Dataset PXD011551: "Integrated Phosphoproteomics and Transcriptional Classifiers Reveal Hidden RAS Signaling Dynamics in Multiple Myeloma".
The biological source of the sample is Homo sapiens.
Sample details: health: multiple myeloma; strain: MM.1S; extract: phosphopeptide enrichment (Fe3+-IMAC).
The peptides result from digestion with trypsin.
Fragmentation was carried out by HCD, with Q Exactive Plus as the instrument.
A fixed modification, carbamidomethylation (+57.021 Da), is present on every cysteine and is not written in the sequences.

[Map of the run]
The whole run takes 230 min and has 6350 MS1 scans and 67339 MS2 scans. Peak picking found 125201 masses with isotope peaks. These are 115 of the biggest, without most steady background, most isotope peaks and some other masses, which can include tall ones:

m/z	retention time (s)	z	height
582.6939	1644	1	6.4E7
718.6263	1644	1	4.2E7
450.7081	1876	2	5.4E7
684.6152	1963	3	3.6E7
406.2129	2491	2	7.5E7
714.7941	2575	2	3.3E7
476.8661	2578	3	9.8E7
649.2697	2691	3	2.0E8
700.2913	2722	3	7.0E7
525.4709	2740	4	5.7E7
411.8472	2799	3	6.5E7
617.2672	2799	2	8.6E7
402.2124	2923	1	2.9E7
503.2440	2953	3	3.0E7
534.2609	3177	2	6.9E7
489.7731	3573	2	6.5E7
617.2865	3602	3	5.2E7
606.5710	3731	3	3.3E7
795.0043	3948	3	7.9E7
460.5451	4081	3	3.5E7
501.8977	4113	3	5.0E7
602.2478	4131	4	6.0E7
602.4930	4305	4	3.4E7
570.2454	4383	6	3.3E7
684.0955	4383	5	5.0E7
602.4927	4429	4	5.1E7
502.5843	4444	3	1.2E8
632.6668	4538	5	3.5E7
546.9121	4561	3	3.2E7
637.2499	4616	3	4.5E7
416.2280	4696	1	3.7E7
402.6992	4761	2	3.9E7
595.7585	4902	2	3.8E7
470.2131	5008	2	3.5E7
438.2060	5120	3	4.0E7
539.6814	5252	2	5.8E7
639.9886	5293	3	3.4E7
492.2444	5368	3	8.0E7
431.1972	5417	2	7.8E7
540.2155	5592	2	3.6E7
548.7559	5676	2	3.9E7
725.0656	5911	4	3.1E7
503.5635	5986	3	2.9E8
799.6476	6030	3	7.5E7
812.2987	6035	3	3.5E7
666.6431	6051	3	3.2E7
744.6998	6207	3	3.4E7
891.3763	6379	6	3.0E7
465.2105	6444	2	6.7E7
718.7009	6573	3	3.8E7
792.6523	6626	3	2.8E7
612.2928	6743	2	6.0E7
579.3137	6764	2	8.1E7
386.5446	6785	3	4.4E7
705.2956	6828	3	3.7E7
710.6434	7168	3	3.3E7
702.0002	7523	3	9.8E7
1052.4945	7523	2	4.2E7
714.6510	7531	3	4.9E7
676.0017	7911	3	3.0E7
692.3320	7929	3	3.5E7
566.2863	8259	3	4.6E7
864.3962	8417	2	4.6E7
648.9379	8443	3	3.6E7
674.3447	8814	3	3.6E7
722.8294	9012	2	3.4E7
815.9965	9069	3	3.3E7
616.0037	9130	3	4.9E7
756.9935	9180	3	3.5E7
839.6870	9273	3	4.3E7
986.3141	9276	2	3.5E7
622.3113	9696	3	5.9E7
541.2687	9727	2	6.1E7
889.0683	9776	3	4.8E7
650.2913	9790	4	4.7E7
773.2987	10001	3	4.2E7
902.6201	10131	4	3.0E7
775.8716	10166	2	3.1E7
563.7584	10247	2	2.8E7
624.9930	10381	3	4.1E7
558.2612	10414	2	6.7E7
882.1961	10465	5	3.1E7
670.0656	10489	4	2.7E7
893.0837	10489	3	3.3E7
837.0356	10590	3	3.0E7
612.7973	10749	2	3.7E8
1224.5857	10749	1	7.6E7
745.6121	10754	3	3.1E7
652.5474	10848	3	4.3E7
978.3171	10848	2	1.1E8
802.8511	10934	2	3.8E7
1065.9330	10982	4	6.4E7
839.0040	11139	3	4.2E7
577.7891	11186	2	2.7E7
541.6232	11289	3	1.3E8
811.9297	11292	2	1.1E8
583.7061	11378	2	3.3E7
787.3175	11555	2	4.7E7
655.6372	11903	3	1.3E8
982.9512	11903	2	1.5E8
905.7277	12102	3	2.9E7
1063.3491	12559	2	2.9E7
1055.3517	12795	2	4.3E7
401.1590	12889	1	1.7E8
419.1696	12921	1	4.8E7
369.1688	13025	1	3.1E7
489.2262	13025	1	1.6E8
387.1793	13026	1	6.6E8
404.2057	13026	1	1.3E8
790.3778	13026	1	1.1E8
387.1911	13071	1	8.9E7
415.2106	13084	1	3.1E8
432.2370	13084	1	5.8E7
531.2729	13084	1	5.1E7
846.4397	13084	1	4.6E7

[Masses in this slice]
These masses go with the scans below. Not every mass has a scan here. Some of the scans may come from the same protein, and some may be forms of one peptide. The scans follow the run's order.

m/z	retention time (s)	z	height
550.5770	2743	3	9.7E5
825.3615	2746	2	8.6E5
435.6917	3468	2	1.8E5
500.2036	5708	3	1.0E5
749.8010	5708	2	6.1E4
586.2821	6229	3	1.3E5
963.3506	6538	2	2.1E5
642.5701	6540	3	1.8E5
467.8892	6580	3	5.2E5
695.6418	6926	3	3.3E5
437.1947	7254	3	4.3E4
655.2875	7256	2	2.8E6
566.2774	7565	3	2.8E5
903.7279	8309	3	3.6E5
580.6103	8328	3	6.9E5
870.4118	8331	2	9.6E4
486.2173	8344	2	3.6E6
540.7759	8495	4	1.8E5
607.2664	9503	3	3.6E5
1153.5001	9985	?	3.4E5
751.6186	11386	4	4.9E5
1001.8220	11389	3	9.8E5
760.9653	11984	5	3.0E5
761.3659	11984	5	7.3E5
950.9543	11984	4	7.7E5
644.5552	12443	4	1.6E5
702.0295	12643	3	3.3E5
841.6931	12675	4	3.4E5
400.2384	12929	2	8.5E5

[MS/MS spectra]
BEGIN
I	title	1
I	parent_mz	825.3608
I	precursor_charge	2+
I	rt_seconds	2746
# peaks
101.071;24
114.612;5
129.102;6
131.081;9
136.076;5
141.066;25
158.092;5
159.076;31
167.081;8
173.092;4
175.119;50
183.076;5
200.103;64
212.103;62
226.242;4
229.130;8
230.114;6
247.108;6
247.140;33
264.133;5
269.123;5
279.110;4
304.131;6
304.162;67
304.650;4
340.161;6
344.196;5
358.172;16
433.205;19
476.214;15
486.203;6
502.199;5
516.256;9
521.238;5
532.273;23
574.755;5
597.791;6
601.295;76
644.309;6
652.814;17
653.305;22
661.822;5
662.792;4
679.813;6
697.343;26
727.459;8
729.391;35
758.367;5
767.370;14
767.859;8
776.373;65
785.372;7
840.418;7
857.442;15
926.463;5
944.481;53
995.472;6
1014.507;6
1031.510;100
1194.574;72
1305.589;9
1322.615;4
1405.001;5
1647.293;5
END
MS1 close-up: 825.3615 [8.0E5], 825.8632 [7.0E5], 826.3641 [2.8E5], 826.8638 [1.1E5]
Sequence: GTAQYSSQKS[Phospho]VEER (prob. 99%)
From: Plakophilin-2 (PKP2, Q99959)
Explained peaks: 175.119 = y_1, 304.162 = y_2, 433.205 = y_3, 532.273 = y_4, 159.076 = b_2, 230.114 = b_3, 358.172 = b_4, 521.238 = b_5, 158.092 = y_1-NH3, 601.295 = y_5-H3PO4, 729.391 = y_6-H3PO4, 857.442 = y_7-H3PO4, 944.481 = y_8-H3PO4, 1031.510 = y_9-H3PO4, 516.256 = y_9-H3PO4²⁺, 1194.574 = y_10-H3PO4, 597.791 = y_10-H3PO4²⁺, 661.822 = y_11-H3PO4²⁺, 697.343 = y_12-H3PO4²⁺, 141.066 = b_2-H2O, 212.103 = b_3-H2O, 340.161 = b_4-H2O, 131.081 = a_2, 776.373 = precursor-H3PO4²⁺, 173.092 = int TA, 200.103 = int AQ, 344.196 = int SQK, 101.071 = Imm-Q, 136.076 = Imm-Y

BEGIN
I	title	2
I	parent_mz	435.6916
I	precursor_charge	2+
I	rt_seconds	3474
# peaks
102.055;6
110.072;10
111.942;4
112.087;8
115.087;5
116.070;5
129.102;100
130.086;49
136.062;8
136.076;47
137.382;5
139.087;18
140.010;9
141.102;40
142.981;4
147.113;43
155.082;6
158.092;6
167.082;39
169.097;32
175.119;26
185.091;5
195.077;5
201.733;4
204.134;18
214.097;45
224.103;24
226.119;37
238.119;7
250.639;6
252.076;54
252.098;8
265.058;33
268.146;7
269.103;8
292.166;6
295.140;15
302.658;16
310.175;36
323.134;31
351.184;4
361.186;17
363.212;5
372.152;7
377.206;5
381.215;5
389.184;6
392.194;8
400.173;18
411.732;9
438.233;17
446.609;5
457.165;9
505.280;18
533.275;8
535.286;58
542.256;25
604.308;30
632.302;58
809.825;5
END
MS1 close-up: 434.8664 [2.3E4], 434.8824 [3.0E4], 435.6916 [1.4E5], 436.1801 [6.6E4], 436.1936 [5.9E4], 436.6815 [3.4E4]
Sequence: APS[Phospho]PGAYK (prob. 99%)
From: Atrophin-1 (ATN1, P54259)
Explained peaks: 147.113 = y_1, 310.175 = y_2, 381.215 = y_3, 438.233 = y_4, 535.286 = y_5, 268.146 = y_5²⁺, 400.173 = y_7²⁺, 169.097 = b_2, 129.102 = y_1-H2O, 130.086 = y_1-NH3, 292.166 = y_2-H2O, 604.308 = y_6-H3PO4, 302.658 = y_6-H3PO4²⁺, 351.184 = y_7-H3PO4²⁺, 238.119 = b_3-H3PO4, 392.194 = b_5-H3PO4, 141.102 = a_2, 226.119 = int PGA, 389.184 = int PGAY, 136.076 = Imm-Y

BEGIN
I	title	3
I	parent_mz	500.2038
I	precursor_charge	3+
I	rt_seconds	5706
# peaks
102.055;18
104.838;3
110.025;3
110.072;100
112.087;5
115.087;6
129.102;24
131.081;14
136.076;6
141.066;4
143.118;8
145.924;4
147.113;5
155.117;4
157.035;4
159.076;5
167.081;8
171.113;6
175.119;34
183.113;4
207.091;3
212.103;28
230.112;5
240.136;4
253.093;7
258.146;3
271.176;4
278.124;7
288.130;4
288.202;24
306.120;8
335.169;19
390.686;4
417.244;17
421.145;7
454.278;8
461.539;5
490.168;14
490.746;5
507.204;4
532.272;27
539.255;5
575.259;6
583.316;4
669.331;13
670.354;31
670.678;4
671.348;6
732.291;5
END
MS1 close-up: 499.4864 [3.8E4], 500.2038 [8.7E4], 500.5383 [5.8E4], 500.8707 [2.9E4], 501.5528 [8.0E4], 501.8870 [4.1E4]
Sequence: [Gln->pyro-Glu]-QGHDS[Phospho]LEHDELR (prob. 99%)
From: Transcription initiation factor TFIID subunit 7 (TAF7, Q15545)
Explained peaks: 175.119 = y_1, 288.202 = y_2, 417.244 = y_3, 532.272 = y_4, 669.331 = y_5, 335.169 = y_5²⁺, 306.120 = b_3, 421.145 = b_4, 271.176 = y_2-NH3, 390.686 = y_6-H2O²⁺, 490.746 = y_8-H3PO4²⁺, 490.168 = b_5-H3PO4, 732.291 = b_7-H3PO4, 141.066 = a_2, 278.124 = a_3, 253.093 = int HD, 102.055 = Imm-E, 110.072 = Imm-H, 112.087 = Imm-R-NH3

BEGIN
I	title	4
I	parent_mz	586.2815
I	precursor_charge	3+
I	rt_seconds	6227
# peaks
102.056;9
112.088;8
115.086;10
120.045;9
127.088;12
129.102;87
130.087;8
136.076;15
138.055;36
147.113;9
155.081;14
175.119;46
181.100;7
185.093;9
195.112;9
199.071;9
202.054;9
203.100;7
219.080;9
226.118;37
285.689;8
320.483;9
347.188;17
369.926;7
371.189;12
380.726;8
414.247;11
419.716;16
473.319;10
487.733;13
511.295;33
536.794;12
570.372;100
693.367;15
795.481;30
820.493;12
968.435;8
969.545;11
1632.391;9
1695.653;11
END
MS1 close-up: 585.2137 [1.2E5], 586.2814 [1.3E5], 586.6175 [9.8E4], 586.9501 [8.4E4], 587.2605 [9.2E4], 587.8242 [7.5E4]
Sequence: AM[Oxidation]S[Phospho]TTSISSPQPGKLR (prob. 35%); alternatively AM[Oxidation]ST[Phospho]TSISSPQPGKLR (prob. 20%); alternatively AM[Oxidation]STTS[Phospho]ISSPQPGKLR (prob. 20%); alternatively AM[Oxidation]STT[Phospho]SISSPQPGKLR (prob. 10%)
These differ only in where the modification sits.
From: Drebrin-like protein (DBNL, Q9UJU6)
Explained peaks for the leading candidate: 175.119 = y_1, 473.319 = y_4, 570.372 = y_5, 285.689 = y_5²⁺, 795.481 = y_7, 969.545 = y_9, 219.080 = b_2, 155.081 = b_2-CH4SO, 112.088 = Imm-R-NH3

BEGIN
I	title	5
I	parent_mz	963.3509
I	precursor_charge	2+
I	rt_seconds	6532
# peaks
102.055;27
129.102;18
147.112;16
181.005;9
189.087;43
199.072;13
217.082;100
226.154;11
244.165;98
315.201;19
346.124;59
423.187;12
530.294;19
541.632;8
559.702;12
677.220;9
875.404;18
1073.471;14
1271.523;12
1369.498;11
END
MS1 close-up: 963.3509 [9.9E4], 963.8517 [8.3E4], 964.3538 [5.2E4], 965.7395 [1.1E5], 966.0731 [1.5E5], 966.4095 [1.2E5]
Sequence: SEEIS[Phospho]ES[Phospho]ESEETNAPK (prob. 90%); alternatively SEEIS[Phospho]ESES[Phospho]EETNAPK (prob. 5%)
These differ only in where the modification sits.
From: Atrophin-1 (ATN1, P54259)
Explained peaks for the leading candidate: 147.112 = y_1, 244.165 = y_2, 315.201 = y_3, 530.294 = y_5, 875.404 = y_8, 217.082 = b_2, 346.124 = b_3, 129.102 = y_1-H2O, 226.154 = y_2-H2O, 1073.471 = y_10-H3PO4, 1369.498 = y_12-H3PO4, 199.072 = b_2-H2O, 189.087 = a_2, 102.055 = Imm-E

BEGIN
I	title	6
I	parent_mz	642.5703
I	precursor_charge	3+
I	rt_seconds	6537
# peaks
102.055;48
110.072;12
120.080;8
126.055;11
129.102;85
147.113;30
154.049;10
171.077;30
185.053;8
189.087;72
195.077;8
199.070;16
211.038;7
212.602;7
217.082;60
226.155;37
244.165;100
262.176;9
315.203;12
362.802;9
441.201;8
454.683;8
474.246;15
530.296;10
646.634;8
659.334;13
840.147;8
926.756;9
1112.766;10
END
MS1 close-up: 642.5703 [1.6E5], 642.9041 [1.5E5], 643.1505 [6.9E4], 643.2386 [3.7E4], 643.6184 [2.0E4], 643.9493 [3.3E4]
Sequence: SEEIS[Phospho]ESES[Phospho]EETNAPK (prob. 30%); alternatively SEEISES[Phospho]ES[Phospho]EETNAPK (prob. 25%); alternatively SEEIS[Phospho]ES[Phospho]ESEETNAPK (prob. 20%); alternatively S[Phospho]EEISESES[Phospho]EETNAPK (prob. 5%)
These differ only in where the modification sits.
From: Atrophin-1 (ATN1, P54259), if the peptide is right
Explained peaks for the leading candidate: 147.113 = y_1, 244.165 = y_2, 315.203 = y_3, 530.296 = y_5, 659.334 = y_6, 217.082 = b_2, 129.102 = y_1-H2O, 226.155 = y_2-H2O, 199.070 = b_2-H2O, 441.201 = b_4-H2O, 189.087 = a_2, 102.055 = Imm-E

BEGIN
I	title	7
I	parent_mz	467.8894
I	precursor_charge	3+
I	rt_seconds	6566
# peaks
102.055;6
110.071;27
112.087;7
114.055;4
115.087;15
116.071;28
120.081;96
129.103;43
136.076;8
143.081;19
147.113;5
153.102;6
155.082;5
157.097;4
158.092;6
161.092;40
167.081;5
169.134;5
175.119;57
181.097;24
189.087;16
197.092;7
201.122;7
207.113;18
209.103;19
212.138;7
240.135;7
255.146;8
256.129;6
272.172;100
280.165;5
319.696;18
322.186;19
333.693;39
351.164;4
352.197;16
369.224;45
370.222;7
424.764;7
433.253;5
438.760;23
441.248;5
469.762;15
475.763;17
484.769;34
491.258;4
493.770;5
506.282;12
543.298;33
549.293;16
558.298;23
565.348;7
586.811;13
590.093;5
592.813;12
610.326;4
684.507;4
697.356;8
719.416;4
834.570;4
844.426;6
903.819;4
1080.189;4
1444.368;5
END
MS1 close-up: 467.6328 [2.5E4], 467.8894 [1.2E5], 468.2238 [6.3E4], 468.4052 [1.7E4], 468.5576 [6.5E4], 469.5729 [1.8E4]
Sequence: TSFSLS[Phospho]RPSSPR (prob. 40%); alternatively TSFSLSRPSS[Phospho]PR (prob. 35%); alternatively TSFS[Phospho]LSRPSSPR (prob. 15%); alternatively TSFSLSRPS[Phospho]SPR (prob. 5%)
These differ only in where the modification sits.
From: RNA exonuclease 1 homolog (REXO1, Q8N1G1)
Explained peaks for the leading candidate: 175.119 = y_1, 272.172 = y_2, 543.298 = y_5, 189.087 = b_2, 158.092 = y_1-NH3, 255.146 = y_2-NH3, 441.248 = y_8-H3PO4²⁺, 484.769 = y_9-H3PO4²⁺, 558.298 = y_10-H3PO4²⁺, 161.092 = a_2, 201.122 = int SL, 112.087 = Imm-R-NH3, 120.081 = Imm-F

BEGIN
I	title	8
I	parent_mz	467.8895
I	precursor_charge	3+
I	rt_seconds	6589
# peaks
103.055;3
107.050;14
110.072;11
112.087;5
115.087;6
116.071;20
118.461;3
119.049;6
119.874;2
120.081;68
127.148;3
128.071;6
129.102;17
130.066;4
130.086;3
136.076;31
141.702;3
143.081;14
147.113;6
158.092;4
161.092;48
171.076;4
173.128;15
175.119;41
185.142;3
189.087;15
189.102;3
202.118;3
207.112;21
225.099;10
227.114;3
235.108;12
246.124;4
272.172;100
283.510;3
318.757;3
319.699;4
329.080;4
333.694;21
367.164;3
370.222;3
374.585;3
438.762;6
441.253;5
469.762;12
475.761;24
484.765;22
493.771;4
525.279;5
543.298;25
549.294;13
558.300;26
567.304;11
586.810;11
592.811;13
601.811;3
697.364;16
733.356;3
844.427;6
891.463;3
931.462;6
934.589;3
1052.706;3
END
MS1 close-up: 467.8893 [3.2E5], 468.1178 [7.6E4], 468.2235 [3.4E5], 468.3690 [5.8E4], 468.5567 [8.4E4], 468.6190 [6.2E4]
Sequence: TSFSLSRPSS[Phospho]PR (prob. 65%); alternatively TSFSLS[Phospho]RPSSPR (prob. 15%); alternatively TSFSLSRPS[Phospho]SPR (prob. 10%)
These differ only in where the modification sits.
From: RNA exonuclease 1 homolog (REXO1, Q8N1G1)
Explained peaks for the leading candidate: 175.119 = y_1, 272.172 = y_2, 189.087 = b_2, 158.092 = y_1-NH3, 525.279 = y_5-H3PO4, 441.253 = y_8-H3PO4²⁺, 484.765 = y_9-H3PO4²⁺, 558.300 = y_10-H3PO4²⁺, 601.811 = y_11-H3PO4²⁺, 171.076 = b_2-H2O, 161.092 = a_2, 207.112 = int SF-CO, 235.108 = int SF, 112.087 = Imm-R-NH3, 120.081 = Imm-F

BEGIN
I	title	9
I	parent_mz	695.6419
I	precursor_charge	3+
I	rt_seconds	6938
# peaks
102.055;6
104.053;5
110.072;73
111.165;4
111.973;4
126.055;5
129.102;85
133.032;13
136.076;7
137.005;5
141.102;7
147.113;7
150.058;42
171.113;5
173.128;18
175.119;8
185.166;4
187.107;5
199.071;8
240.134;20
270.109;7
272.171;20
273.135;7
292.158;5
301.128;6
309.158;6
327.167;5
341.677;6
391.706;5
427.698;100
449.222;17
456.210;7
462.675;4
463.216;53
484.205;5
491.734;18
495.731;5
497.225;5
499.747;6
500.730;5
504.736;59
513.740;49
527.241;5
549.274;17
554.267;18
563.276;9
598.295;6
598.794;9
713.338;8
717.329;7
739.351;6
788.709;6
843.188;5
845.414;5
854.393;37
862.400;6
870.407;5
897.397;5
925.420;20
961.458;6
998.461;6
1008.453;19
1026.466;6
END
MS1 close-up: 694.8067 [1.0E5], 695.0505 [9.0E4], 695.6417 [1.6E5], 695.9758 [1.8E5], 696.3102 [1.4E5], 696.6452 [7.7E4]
Sequence: HYRGPAGDATVAS[Phospho]EKESVM (prob. 55%); alternatively HYRGPAGDATVASEKES[Phospho]VM (prob. 45%)
These differ only in where the modification sits.
From: Neutral amino acid transporter B(0) (SLC1A5, Q15758)
Explained peaks for the leading candidate: 150.058 = y_1, 301.128 = b_2, 341.677 = b_6²⁺, 739.351 = b_7, 854.393 = b_8, 427.698 = b_8²⁺, 925.420 = b_9, 463.216 = b_9²⁺, 1026.466 = b_10, 513.740 = b_10²⁺, 563.276 = b_11²⁺, 598.794 = b_12²⁺, 862.400 = y_8-H3PO4, 961.458 = y_9-H3PO4, 497.225 = b_4-NH3, 1008.453 = b_10-H2O, 504.736 = b_10-H2O²⁺, 554.267 = b_11-H2O²⁺, 273.135 = a_2, 171.113 = int VA, 187.107 = int SV, 102.055 = Imm-E, 104.053 = Imm-M, 110.072 = Imm-H, 136.076 = Imm-Y

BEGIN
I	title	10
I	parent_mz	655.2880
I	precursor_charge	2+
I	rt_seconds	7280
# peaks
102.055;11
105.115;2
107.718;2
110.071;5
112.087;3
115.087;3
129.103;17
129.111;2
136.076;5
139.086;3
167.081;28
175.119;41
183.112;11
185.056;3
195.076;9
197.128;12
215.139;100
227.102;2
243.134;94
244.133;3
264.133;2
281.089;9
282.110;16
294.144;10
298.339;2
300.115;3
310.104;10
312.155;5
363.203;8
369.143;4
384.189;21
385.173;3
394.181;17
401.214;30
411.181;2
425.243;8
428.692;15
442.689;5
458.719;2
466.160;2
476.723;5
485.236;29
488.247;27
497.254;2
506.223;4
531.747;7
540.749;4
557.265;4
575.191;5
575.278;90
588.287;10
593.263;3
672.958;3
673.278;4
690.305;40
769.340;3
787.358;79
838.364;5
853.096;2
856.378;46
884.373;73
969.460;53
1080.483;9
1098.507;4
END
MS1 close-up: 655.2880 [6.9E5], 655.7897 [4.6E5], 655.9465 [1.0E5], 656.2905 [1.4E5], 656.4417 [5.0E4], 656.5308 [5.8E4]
Sequence: LEIS[Phospho]PDSSPER (prob. 99%)
From: Plakophilin-2 (PKP2, Q99959)
Explained peaks: 175.119 = y_1, 401.214 = y_3, 488.247 = y_4, 575.278 = y_5, 690.305 = y_6, 787.358 = y_7, 394.181 = y_7²⁺, 243.134 = b_2, 384.189 = y_3-NH3, 557.265 = y_5-H2O, 673.278 = y_6-NH3, 856.378 = y_8-H3PO4, 428.692 = y_8-H3PO4²⁺, 969.460 = y_9-H3PO4, 485.236 = y_9-H3PO4²⁺, 1098.507 = y_10-H3PO4, 425.243 = b_4-H3PO4, 215.139 = a_2, 227.102 = int PE, 281.089 = int IS[Phospho], 102.055 = Imm-E, 112.087 = Imm-R-NH3

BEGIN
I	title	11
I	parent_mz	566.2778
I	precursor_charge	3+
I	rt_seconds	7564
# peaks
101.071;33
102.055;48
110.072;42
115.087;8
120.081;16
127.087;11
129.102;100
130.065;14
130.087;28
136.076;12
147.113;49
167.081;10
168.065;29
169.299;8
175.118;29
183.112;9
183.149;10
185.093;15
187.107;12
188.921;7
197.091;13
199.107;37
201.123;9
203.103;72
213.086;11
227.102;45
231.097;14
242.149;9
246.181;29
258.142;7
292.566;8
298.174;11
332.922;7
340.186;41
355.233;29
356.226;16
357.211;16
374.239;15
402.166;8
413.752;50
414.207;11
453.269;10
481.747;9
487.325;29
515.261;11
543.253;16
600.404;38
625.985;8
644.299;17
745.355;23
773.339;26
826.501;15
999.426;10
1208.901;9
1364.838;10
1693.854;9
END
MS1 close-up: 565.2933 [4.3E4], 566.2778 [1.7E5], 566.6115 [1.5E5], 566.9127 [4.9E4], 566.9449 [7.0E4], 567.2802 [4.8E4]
Sequence: TESRS[Phospho]TEPELIQVK (prob. 50%); alternatively TES[Phospho]RSTEPELIQVK (prob. 40%); alternatively TESRST[Phospho]EPELIQVK (prob. 10%)
These differ only in where the modification sits.
From: Neutral amino acid transporter B(0) (SLC1A5, Q15758)
Explained peaks for the leading candidate: 147.113 = y_1, 246.181 = y_2, 374.239 = y_3, 487.325 = y_4, 600.404 = y_5, 826.501 = y_7, 413.752 = y_7²⁺, 231.097 = b_2, 129.102 = y_1-H2O, 130.087 = y_1-NH3, 357.211 = y_3-NH3, 356.226 = y_6-H2O²⁺, 213.086 = b_2-H2O, 543.253 = b_5-H3PO4, 644.299 = b_6-H3PO4, 773.339 = b_7-H3PO4, 999.426 = b_9-H3PO4, 203.103 = a_2, 340.186 = int PEL, 355.233 = int LIQ, 453.269 = int PELI, 101.071 = Imm-Q, 102.055 = Imm-E

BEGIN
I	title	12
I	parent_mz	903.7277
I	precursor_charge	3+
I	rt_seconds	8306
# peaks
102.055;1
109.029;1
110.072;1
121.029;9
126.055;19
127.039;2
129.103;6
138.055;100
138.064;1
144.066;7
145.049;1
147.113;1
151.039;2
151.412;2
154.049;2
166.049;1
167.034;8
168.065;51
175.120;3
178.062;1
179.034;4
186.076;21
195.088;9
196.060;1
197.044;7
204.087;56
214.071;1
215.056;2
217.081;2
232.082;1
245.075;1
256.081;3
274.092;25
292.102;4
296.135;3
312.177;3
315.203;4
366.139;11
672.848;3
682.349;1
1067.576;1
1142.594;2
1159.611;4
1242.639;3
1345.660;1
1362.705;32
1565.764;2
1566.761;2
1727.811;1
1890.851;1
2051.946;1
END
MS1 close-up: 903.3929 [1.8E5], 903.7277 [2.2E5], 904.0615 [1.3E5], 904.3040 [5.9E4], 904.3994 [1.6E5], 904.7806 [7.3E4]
Sequence: unassigned

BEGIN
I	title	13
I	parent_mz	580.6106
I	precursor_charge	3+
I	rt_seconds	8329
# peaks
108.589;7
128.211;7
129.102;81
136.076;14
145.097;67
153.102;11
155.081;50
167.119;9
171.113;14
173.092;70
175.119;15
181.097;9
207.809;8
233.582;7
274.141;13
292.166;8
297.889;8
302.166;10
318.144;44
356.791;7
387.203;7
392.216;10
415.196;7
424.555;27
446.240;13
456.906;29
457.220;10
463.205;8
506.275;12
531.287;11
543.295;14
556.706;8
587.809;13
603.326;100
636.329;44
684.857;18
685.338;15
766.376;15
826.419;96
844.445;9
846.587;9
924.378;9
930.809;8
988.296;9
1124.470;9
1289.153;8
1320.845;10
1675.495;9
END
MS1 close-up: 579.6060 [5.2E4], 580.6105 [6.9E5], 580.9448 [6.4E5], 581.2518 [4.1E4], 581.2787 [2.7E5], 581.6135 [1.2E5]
Sequence: TATPPGYKPGS[Phospho]PPSFR (prob. 99%)
From: Atrophin-1 (ATN1, P54259)
Explained peaks: 175.119 = y_1, 506.275 = y_4, 603.326 = y_5, 302.166 = y_5²⁺, 173.092 = b_2, 274.141 = b_3, 826.419 = y_8-H3PO4, 587.809 = y_11-H3PO4²⁺, 636.329 = y_12-H3PO4²⁺, 684.857 = y_13-H3PO4²⁺, 155.081 = b_2-H2O, 145.097 = a_2, 292.166 = int YK, 318.144 = int PGY, 415.196 = int PPGY, 446.240 = int PGYK, 543.295 = int PPGYK, 136.076 = Imm-Y

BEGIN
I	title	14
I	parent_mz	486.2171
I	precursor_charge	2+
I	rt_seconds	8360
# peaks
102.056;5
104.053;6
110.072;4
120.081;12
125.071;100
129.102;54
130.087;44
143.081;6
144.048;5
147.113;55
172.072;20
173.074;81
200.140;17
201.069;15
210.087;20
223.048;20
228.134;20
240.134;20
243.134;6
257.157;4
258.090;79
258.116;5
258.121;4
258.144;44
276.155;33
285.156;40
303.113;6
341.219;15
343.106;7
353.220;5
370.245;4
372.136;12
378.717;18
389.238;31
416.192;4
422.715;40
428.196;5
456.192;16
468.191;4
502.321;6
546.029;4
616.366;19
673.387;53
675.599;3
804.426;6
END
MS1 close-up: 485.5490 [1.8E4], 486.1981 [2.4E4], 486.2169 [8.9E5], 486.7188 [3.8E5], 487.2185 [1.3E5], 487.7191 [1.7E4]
Sequence: S[Phospho]MGNLLEK (prob. 99%)
From: Plakophilin-2 (PKP2, Q99959)
Explained peaks: 147.113 = y_1, 276.155 = y_2, 389.238 = y_3, 502.321 = y_4, 616.366 = y_5, 673.387 = y_6, 804.426 = y_7, 129.102 = y_1-H2O, 130.087 = y_1-NH3, 258.144 = y_2-H2O, 201.069 = b_2-H3PO4, 258.090 = b_3-H3PO4, 372.136 = b_4-H3PO4, 172.072 = int GN, 200.140 = int NL-CO, 228.134 = int NL, 243.134 = int LE, 285.156 = int GNL, 303.113 = int MGN, 341.219 = int NLL, 102.056 = Imm-E, 104.053 = Imm-M

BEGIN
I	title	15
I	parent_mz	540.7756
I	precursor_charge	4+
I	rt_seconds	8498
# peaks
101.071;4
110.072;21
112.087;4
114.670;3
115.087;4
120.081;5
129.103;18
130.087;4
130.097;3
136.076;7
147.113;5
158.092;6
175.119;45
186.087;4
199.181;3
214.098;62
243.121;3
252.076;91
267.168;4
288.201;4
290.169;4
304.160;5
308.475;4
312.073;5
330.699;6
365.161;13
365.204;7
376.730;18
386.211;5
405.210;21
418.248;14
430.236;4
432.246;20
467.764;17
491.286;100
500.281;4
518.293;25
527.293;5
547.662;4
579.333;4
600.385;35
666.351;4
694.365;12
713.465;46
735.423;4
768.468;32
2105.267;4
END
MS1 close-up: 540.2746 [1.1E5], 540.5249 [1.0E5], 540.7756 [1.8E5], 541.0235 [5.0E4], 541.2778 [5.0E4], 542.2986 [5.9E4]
Sequence: RAHLTVGQAAAGGS[Phospho]GNLLTER as its M+1 isotope (prob. 90%)
From: Plakophilin-2 (PKP2, Q99959)
Explained peaks: 175.119 = y_1, 304.160 = y_2, 405.210 = y_3, 518.293 = y_4, 365.204 = b_3, 579.333 = b_5, 290.169 = b_5²⁺, 735.423 = b_7, 432.246 = b_8²⁺, 467.764 = b_9²⁺, 158.092 = y_1-NH3, 500.281 = y_4-H2O, 330.699 = b_6-H2O²⁺, 186.087 = int AGG, 101.071 = Imm-Q, 110.072 = Imm-H, 112.087 = Imm-R-NH3

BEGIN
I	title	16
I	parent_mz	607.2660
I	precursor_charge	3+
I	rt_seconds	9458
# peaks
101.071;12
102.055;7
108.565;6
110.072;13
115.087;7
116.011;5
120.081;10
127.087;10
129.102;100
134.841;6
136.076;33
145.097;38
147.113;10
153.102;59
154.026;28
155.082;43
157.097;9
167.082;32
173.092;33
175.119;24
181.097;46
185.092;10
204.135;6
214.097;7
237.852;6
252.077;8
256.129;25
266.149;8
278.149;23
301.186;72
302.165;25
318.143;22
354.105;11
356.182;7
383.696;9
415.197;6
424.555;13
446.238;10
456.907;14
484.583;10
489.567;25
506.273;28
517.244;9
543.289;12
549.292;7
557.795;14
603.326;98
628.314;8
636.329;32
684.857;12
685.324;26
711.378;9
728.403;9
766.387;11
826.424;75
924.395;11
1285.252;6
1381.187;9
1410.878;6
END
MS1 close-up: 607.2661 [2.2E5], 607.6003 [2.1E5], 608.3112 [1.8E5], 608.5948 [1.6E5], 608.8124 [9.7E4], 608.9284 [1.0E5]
Against scan 13, this peptide measures about 79.97 Da heavier. Recurring here: that scan's b_2, y_1, y_4, y_5 and y_5²⁺. Shifted by that mass: that scan's b_3 to 354.105.
Sequence: TAT[Phospho]PPGYKPGS[Phospho]PPSFR (prob. 80%); alternatively T[Phospho]ATPPGYKPGS[Phospho]PPSFR (prob. 5%)
These differ only in where the modification sits.
From: Atrophin-1 (ATN1, P54259)
Explained peaks for the leading candidate: 175.119 = y_1, 506.273 = y_4, 603.326 = y_5, 302.165 = y_5²⁺, 924.395 = y_8, 685.324 = y_12²⁺, 489.567 = y_13³⁺, 173.092 = b_2, 354.105 = b_3, 826.424 = y_8-H3PO4, 636.329 = y_12-H3PO4²⁺, 684.857 = y_13-H3PO4²⁺, 155.082 = b_2-H2O, 256.129 = b_3-H3PO4, 145.097 = a_2, 157.097 = int PS-CO, 167.082 = int PS-H2O, 185.092 = int PS, 318.143 = int PGY, 415.197 = int PPGY, 446.238 = int PGYK, 543.289 = int PPGYK, 120.081 = Imm-F, 136.076 = Imm-Y

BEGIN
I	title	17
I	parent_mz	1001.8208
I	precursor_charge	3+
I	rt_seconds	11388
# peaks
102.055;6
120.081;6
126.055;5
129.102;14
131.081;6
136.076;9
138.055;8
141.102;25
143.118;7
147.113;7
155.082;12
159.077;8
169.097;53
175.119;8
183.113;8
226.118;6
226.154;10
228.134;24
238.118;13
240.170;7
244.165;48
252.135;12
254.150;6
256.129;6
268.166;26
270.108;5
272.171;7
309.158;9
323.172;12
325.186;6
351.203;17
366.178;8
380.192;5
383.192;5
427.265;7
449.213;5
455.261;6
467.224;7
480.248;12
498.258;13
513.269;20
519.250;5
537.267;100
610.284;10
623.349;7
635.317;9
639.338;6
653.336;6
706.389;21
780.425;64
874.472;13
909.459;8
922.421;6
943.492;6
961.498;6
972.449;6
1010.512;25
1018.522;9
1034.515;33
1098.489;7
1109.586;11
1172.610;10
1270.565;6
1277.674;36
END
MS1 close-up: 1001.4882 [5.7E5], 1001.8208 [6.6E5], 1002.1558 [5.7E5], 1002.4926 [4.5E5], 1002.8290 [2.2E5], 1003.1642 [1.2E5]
Sequence: AGVLGGPAT[Phospho]PASGPGPASAEPAVTEPGLGPDPK as its M+1 isotope (prob. 95%)
From: DNA methyltransferase 1-associated protein 1 (DMAP1, Q9NPF5)
Explained peaks: 147.113 = y_1, 244.165 = y_2, 513.269 = y_5, 780.425 = y_8, 909.459 = y_9, 1010.512 = y_10, 1109.586 = y_11, 1277.674 = y_13, 639.338 = y_13²⁺, 228.134 = b_3, 455.261 = b_6, 623.349 = b_8, 972.449 = b_11, 1270.565 = b_15, 129.102 = y_1-H2O, 226.154 = y_2-H2O, 706.389 = b_9-H3PO4, 874.472 = b_11-H3PO4, 961.498 = b_12-H3PO4, 1018.522 = b_13-H3PO4, 1098.489 = b_13-H2O, 1172.610 = b_15-H3PO4, 427.265 = a_6, 226.118 = int GPA, 238.118 = int PAS-H2O, 252.135 = int PGP, 256.129 = int PAS, 268.166 = int PAV, 270.108 = int GPD, 323.172 = int PGPA, 325.186 = int LGGP, 383.192 = int LGPD, 467.224 = int PASGPG, 498.258 = int PAVTE, 537.267 = int PGLGPD, 102.055 = Imm-E

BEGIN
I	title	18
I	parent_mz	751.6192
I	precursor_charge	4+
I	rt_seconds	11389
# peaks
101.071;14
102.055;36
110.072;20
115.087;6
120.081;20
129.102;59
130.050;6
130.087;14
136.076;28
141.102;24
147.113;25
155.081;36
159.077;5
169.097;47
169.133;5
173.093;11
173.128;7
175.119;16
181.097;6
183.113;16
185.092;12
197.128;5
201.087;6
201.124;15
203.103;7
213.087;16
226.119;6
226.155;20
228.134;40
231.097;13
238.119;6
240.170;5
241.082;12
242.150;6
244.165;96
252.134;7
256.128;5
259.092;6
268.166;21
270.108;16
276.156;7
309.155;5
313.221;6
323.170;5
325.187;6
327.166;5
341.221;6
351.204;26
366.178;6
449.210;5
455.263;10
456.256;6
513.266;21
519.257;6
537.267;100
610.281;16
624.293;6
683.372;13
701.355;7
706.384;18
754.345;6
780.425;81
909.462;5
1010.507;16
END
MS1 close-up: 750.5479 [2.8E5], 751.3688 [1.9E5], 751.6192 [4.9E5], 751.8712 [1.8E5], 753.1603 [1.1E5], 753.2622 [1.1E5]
Sequence: AGVLGGPAT[Phospho]PASGPGPASAEPAVTEPGLGPDPK as its M+1 isotope (prob. 65%); alternatively AGVLGGPATPAS[Phospho]GPGPASAEPAVTEPGLGPDPK as its M+1 isotope (prob. 15%); alternatively AGVLGGPATPASGPGPAS[Phospho]AEPAVTEPGLGPDPK as its M+1 isotope (prob. 10%)
These differ only in where the modification sits.
From: DNA methyltransferase 1-associated protein 1 (DMAP1, Q9NPF5)
Explained peaks for the leading candidate: 147.113 = y_1, 244.165 = y_2, 513.266 = y_5, 683.372 = y_7, 780.425 = y_8, 909.462 = y_9, 1010.507 = y_10, 228.134 = b_3, 341.221 = b_4, 455.263 = b_6, 129.102 = y_1-H2O, 130.087 = y_1-NH3, 226.155 = y_2-H2O, 706.384 = b_9-H3PO4, 101.071 = a_2, 313.221 = a_4, 226.119 = int GPA, 238.119 = int PAS-H2O, 252.134 = int PGP, 256.128 = int PAS, 268.166 = int PAV, 270.108 = int GPD, 309.155 = int GPGP, 323.170 = int PGPA, 325.187 = int LGGP, 327.166 = int PASA, 537.267 = int PGLGPD, 102.055 = Imm-E

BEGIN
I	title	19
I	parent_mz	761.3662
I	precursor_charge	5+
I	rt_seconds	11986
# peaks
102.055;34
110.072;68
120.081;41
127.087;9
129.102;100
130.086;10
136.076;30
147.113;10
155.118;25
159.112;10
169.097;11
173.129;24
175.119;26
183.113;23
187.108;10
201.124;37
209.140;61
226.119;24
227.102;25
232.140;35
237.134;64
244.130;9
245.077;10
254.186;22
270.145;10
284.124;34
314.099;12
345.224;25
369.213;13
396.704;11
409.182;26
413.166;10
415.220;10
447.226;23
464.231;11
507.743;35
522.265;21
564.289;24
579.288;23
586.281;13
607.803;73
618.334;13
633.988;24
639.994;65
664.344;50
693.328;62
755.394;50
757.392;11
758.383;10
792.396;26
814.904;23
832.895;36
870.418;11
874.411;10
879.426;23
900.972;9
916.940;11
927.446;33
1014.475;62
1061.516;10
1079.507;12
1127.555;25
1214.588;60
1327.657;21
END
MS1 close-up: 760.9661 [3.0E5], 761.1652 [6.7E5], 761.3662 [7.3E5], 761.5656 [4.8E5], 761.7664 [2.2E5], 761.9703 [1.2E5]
Sequence: HVGDLGNVTADKDGVADVS[Phospho]IEDSVISLSGDHCIIGR as its M+2 isotope (prob. 98%)
From: Superoxide dismutase [Cu-Zn] (SOD1, P00441)
Explained peaks: 175.119 = y_1, 232.140 = y_2, 345.224 = y_3, 618.334 = y_5, 755.394 = y_6, 870.418 = y_7, 927.446 = y_8, 464.231 = y_8²⁺, 1014.475 = y_9, 507.743 = y_9²⁺, 1127.555 = y_10, 564.289 = y_10²⁺, 1214.588 = y_11, 607.803 = y_11²⁺, 664.344 = y_12²⁺, 757.392 = y_14²⁺, 814.904 = y_15²⁺, 879.426 = y_16²⁺, 237.134 = b_2, 409.182 = b_4, 522.265 = b_5, 579.288 = b_6, 693.328 = b_7, 792.396 = b_8, 396.704 = b_8²⁺, 447.226 = b_9²⁺, 1079.507 = b_11, 832.895 = b_17²⁺, 916.940 = b_19-H3PO4²⁺, 209.140 = a_2, 159.112 = int SV-CO, 169.097 = int SV-H2O, 173.129 = int VT-CO, 183.113 = int VT-H2O, 187.108 = int SV, 201.124 = int VT, 244.130 = int DK, 245.077 = int ED, 415.220 = int DSVI, 102.055 = Imm-E, 110.072 = Imm-H

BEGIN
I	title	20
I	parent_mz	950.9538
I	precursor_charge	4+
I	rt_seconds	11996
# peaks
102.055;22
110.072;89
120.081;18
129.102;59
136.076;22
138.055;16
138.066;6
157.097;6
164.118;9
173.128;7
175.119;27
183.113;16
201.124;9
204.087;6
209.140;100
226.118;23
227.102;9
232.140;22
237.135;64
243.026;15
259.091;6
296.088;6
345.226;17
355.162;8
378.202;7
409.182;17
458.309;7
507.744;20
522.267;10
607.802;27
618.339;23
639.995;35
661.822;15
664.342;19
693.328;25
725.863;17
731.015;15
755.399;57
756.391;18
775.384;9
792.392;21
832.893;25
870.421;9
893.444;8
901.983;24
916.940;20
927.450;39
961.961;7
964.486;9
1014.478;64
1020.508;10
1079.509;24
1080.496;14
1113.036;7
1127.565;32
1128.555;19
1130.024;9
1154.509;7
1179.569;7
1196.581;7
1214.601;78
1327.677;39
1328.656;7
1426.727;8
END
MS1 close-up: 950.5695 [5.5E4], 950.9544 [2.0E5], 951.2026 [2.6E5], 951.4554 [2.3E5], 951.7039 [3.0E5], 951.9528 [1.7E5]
Sequence: HVGDLGNVTADKDGVADVS[Phospho]IEDSVISLSGDHCIIGR (prob. 95%)
From: Superoxide dismutase [Cu-Zn] (SOD1, P00441)
Explained peaks: 175.119 = y_1, 232.140 = y_2, 345.226 = y_3, 458.309 = y_4, 618.339 = y_5, 755.399 = y_6, 378.202 = y_6²⁺, 870.421 = y_7, 927.450 = y_8, 1014.478 = y_9, 507.744 = y_9²⁺, 1127.565 = y_10, 1214.601 = y_11, 607.802 = y_11²⁺, 1327.677 = y_12, 664.342 = y_12²⁺, 1426.727 = y_13, 237.135 = b_2, 409.182 = b_4, 522.267 = b_5, 693.328 = b_7, 792.392 = b_8, 893.444 = b_9, 964.486 = b_10, 1079.509 = b_11, 661.822 = b_13²⁺, 775.384 = b_16²⁺, 832.893 = b_17²⁺, 1196.581 = y_11-H2O, 1113.036 = y_21-H3PO4²⁺, 916.940 = b_19-H3PO4²⁺, 209.140 = a_2, 129.102 = int VG-CO, 157.097 = int VG, 173.128 = int VT-CO, 183.113 = int VT-H2O, 201.124 = int VT, 102.055 = Imm-E, 110.072 = Imm-H

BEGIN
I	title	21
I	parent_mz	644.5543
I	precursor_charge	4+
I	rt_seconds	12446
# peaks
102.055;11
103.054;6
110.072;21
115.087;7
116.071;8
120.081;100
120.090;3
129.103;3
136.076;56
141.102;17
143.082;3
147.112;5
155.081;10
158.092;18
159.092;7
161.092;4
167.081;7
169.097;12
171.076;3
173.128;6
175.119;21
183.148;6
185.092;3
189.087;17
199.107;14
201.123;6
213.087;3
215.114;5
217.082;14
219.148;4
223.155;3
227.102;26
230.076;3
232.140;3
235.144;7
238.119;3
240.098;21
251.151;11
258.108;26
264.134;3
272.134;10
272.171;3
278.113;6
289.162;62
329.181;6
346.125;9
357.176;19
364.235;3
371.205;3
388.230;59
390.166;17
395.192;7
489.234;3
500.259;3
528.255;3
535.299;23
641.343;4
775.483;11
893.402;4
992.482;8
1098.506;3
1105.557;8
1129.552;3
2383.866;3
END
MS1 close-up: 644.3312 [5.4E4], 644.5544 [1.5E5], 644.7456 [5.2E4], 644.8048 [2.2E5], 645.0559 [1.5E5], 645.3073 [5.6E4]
Sequence: TSS[Phospho]VPEYVYNLHLVENDFVGGR (prob. 60%); alternatively TSSVPEY[Phospho]VYNLHLVENDFVGGR (prob. 20%); alternatively TSSVPEYVY[Phospho]NLHLVENDFVGGR (prob. 10%)
These differ only in where the modification sits.
From: Plakophilin-2 (PKP2, Q99959)
Explained peaks for the leading candidate: 175.119 = y_1, 232.140 = y_2, 289.162 = y_3, 388.230 = y_4, 535.299 = y_5, 992.482 = y_9, 1105.557 = y_10, 189.087 = b_2, 158.092 = y_1-NH3, 215.114 = y_2-NH3, 272.134 = y_3-NH3, 371.205 = y_4-NH3, 171.076 = b_2-H2O, 258.108 = b_3-H3PO4, 357.176 = b_4-H3PO4, 161.092 = a_2, 199.107 = int PE-CO, 223.155 = int LH-CO, 227.102 = int PE, 230.076 = int ND, 251.151 = int LH, 278.113 = int YN, 364.235 = int LHL, 390.166 = int PEY, 489.234 = int VPEY, 528.255 = int YNLH, 102.055 = Imm-E, 110.072 = Imm-H, 120.081 = Imm-F, 136.076 = Imm-Y

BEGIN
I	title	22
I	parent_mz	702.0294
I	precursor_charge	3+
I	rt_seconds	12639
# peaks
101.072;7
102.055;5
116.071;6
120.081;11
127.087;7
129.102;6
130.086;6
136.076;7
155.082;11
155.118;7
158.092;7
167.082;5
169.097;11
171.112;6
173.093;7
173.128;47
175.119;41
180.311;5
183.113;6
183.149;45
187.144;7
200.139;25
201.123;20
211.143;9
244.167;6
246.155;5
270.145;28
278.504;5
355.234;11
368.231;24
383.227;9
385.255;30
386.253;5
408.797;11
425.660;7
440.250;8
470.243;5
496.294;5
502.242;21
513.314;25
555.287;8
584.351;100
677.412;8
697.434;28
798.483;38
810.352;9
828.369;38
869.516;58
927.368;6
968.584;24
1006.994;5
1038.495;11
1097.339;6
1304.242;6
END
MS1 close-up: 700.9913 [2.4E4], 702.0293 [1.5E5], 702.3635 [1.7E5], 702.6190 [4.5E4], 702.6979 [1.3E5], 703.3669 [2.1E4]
Sequence: SIS[Phospho]LGDSEGPIVATLAQPLR (prob. 75%); alternatively SISLGDS[Phospho]EGPIVATLAQPLR (prob. 15%); alternatively S[Phospho]ISLGDSEGPIVATLAQPLR (prob. 5%)
These differ only in where the modification sits.
From: WD repeat-containing protein 62 (WDR62, O43379)
Explained peaks for the leading candidate: 175.119 = y_1, 385.255 = y_3, 513.314 = y_4, 584.351 = y_5, 697.434 = y_6, 798.483 = y_7, 869.516 = y_8, 968.584 = y_9, 201.123 = b_2, 158.092 = y_1-NH3, 368.231 = y_3-NH3, 183.113 = b_2-H2O, 270.145 = b_3-H3PO4, 383.227 = b_4-H3PO4, 440.250 = b_5-H3PO4, 828.369 = b_9-H3PO4, 1038.495 = b_11-H3PO4, 173.128 = a_2, 127.087 = int GP-CO, 155.082 = int GP, 171.112 = int LG, 173.093 = int AT, 183.149 = int PI-CO, 211.143 = int PI, 101.072 = Imm-Q, 102.055 = Imm-E

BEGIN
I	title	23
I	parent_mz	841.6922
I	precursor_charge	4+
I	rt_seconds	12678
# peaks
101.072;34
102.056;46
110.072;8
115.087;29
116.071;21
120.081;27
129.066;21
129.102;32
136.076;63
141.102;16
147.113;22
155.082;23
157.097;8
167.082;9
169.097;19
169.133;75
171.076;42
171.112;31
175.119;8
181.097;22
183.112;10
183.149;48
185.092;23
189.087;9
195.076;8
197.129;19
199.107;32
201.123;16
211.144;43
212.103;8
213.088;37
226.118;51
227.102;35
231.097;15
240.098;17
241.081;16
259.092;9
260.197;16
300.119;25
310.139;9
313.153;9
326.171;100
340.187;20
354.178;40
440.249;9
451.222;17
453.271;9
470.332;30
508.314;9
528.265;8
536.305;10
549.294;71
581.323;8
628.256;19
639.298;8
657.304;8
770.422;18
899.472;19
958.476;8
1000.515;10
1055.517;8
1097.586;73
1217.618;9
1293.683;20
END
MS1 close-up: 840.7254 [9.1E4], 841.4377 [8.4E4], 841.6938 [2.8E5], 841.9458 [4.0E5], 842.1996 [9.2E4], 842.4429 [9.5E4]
Sequence: STEPELIQVKS[Phospho]ELPLDPLPVPTEEGNPLLK as its M+1 isotope (prob. 70%); alternatively S[Phospho]TEPELIQVKSELPLDPLPVPTEEGNPLLK as its M+1 isotope (prob. 15%); alternatively ST[Phospho]EPELIQVKSELPLDPLPVPTEEGNPLLK as its M+1 isotope (prob. 5%)
These differ only in where the modification sits.
From: Neutral amino acid transporter B(0) (SLC1A5, Q15758)
Explained peaks for the leading candidate: 147.113 = y_1, 260.197 = y_2, 470.332 = y_4, 899.472 = y_8, 1000.515 = y_9, 1097.586 = y_10, 549.294 = y_10²⁺, 1293.683 = y_12, 189.087 = b_2, 657.304 = b_6, 129.102 = y_1-H2O, 171.076 = b_2-H2O, 300.119 = b_3-H2O, 639.298 = b_6-H2O, 326.171 = int PLD, 340.187 = int PEL, 453.271 = int PELI, 536.305 = int PLDPL, 628.256 = int PTEEGN, 101.072 = Imm-Q, 102.056 = Imm-E

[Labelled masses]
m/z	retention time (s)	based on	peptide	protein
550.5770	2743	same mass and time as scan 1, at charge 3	GTAQYSSQKS[Phospho]VEER	PKP2
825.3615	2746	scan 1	GTAQYSSQKS[Phospho]VEER	PKP2
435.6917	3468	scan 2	APS[Phospho]PGAYK	ATN1
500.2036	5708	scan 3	[Gln->pyro-Glu]-QGHDS[Phospho]LEHDELR	TAF7
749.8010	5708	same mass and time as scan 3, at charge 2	[Gln->pyro-Glu]-QGHDS[Phospho]LEHDELR	TAF7
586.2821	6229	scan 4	AM[Oxidation]S[Phospho]TTSISSPQPGKLR (site uncertain)	DBNL
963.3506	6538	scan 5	SEEIS[Phospho]ES[Phospho]ESEETNAPK (site uncertain)	ATN1
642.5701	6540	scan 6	SEEIS[Phospho]ESES[Phospho]EETNAPK (only a guess)	ATN1, if the peptide is right
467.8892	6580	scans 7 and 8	TSFSLSRPSS[Phospho]PR (site uncertain)	REXO1
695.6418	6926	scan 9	HYRGPAGDATVAS[Phospho]EKESVM (site uncertain)	SLC1A5
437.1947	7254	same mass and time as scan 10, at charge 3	LEIS[Phospho]PDSSPER	PKP2
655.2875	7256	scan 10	LEIS[Phospho]PDSSPER	PKP2
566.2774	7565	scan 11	TESRS[Phospho]TEPELIQVK (site uncertain)	SLC1A5
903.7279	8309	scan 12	not assigned	-
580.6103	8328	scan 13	TATPPGYKPGS[Phospho]PPSFR	ATN1
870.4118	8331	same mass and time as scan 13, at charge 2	TATPPGYKPGS[Phospho]PPSFR	ATN1
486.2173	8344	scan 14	S[Phospho]MGNLLEK	PKP2
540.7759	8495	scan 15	RAHLTVGQAAAGGS[Phospho]GNLLTER as its M+1 isotope	PKP2
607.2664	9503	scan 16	TAT[Phospho]PPGYKPGS[Phospho]PPSFR (site uncertain)	ATN1
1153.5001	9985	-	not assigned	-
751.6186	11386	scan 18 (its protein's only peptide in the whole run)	AGVLGGPAT[Phospho]PASGPGPASAEPAVTEPGLGPDPK as its M+1 isotope (site uncertain)	DMAP1 (rests on one peptide)
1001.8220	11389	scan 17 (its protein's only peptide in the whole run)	AGVLGGPAT[Phospho]PASGPGPASAEPAVTEPGLGPDPK as its M+1 isotope	DMAP1 (rests on one peptide)
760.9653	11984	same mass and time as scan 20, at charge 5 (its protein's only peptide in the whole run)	HVGDLGNVTADKDGVADVS[Phospho]IEDSVISLSGDHCIIGR	SOD1 (rests on one peptide)
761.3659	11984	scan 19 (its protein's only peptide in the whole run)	HVGDLGNVTADKDGVADVS[Phospho]IEDSVISLSGDHCIIGR as its M+2 isotope	SOD1 (rests on one peptide)
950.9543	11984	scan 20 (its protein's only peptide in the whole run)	HVGDLGNVTADKDGVADVS[Phospho]IEDSVISLSGDHCIIGR	SOD1 (rests on one peptide)
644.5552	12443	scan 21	TSS[Phospho]VPEYVYNLHLVENDFVGGR (site uncertain)	PKP2
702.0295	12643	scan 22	SIS[Phospho]LGDSEGPIVATLAQPLR (site uncertain)	WDR62
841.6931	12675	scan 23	STEPELIQVKS[Phospho]ELPLDPLPVPTEEGNPLLK as its M+1 isotope (site uncertain)	SLC1A5
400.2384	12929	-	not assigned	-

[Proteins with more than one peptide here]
- Scans 1, 10, 14, 15 and 21: 5 peptides of Plakophilin-2 (PKP2, Q99959). These scans cover residues 80-101, 126-139, 148-158, 251-258 and 316-336 of its 881 residues.
- Scans 2, 5, 13 and 16: 3 peptides of Atrophin-1 (ATN1, P54259). These scans cover residues 73-88 and 643-666 of its 1190 residues. Scan 6 may belong here too.
- Scans 9, 11 and 23: 3 peptides of Neutral amino acid transporter B(0) (SLC1A5, Q15758). These scans cover residues 489-541 of its 541 residues.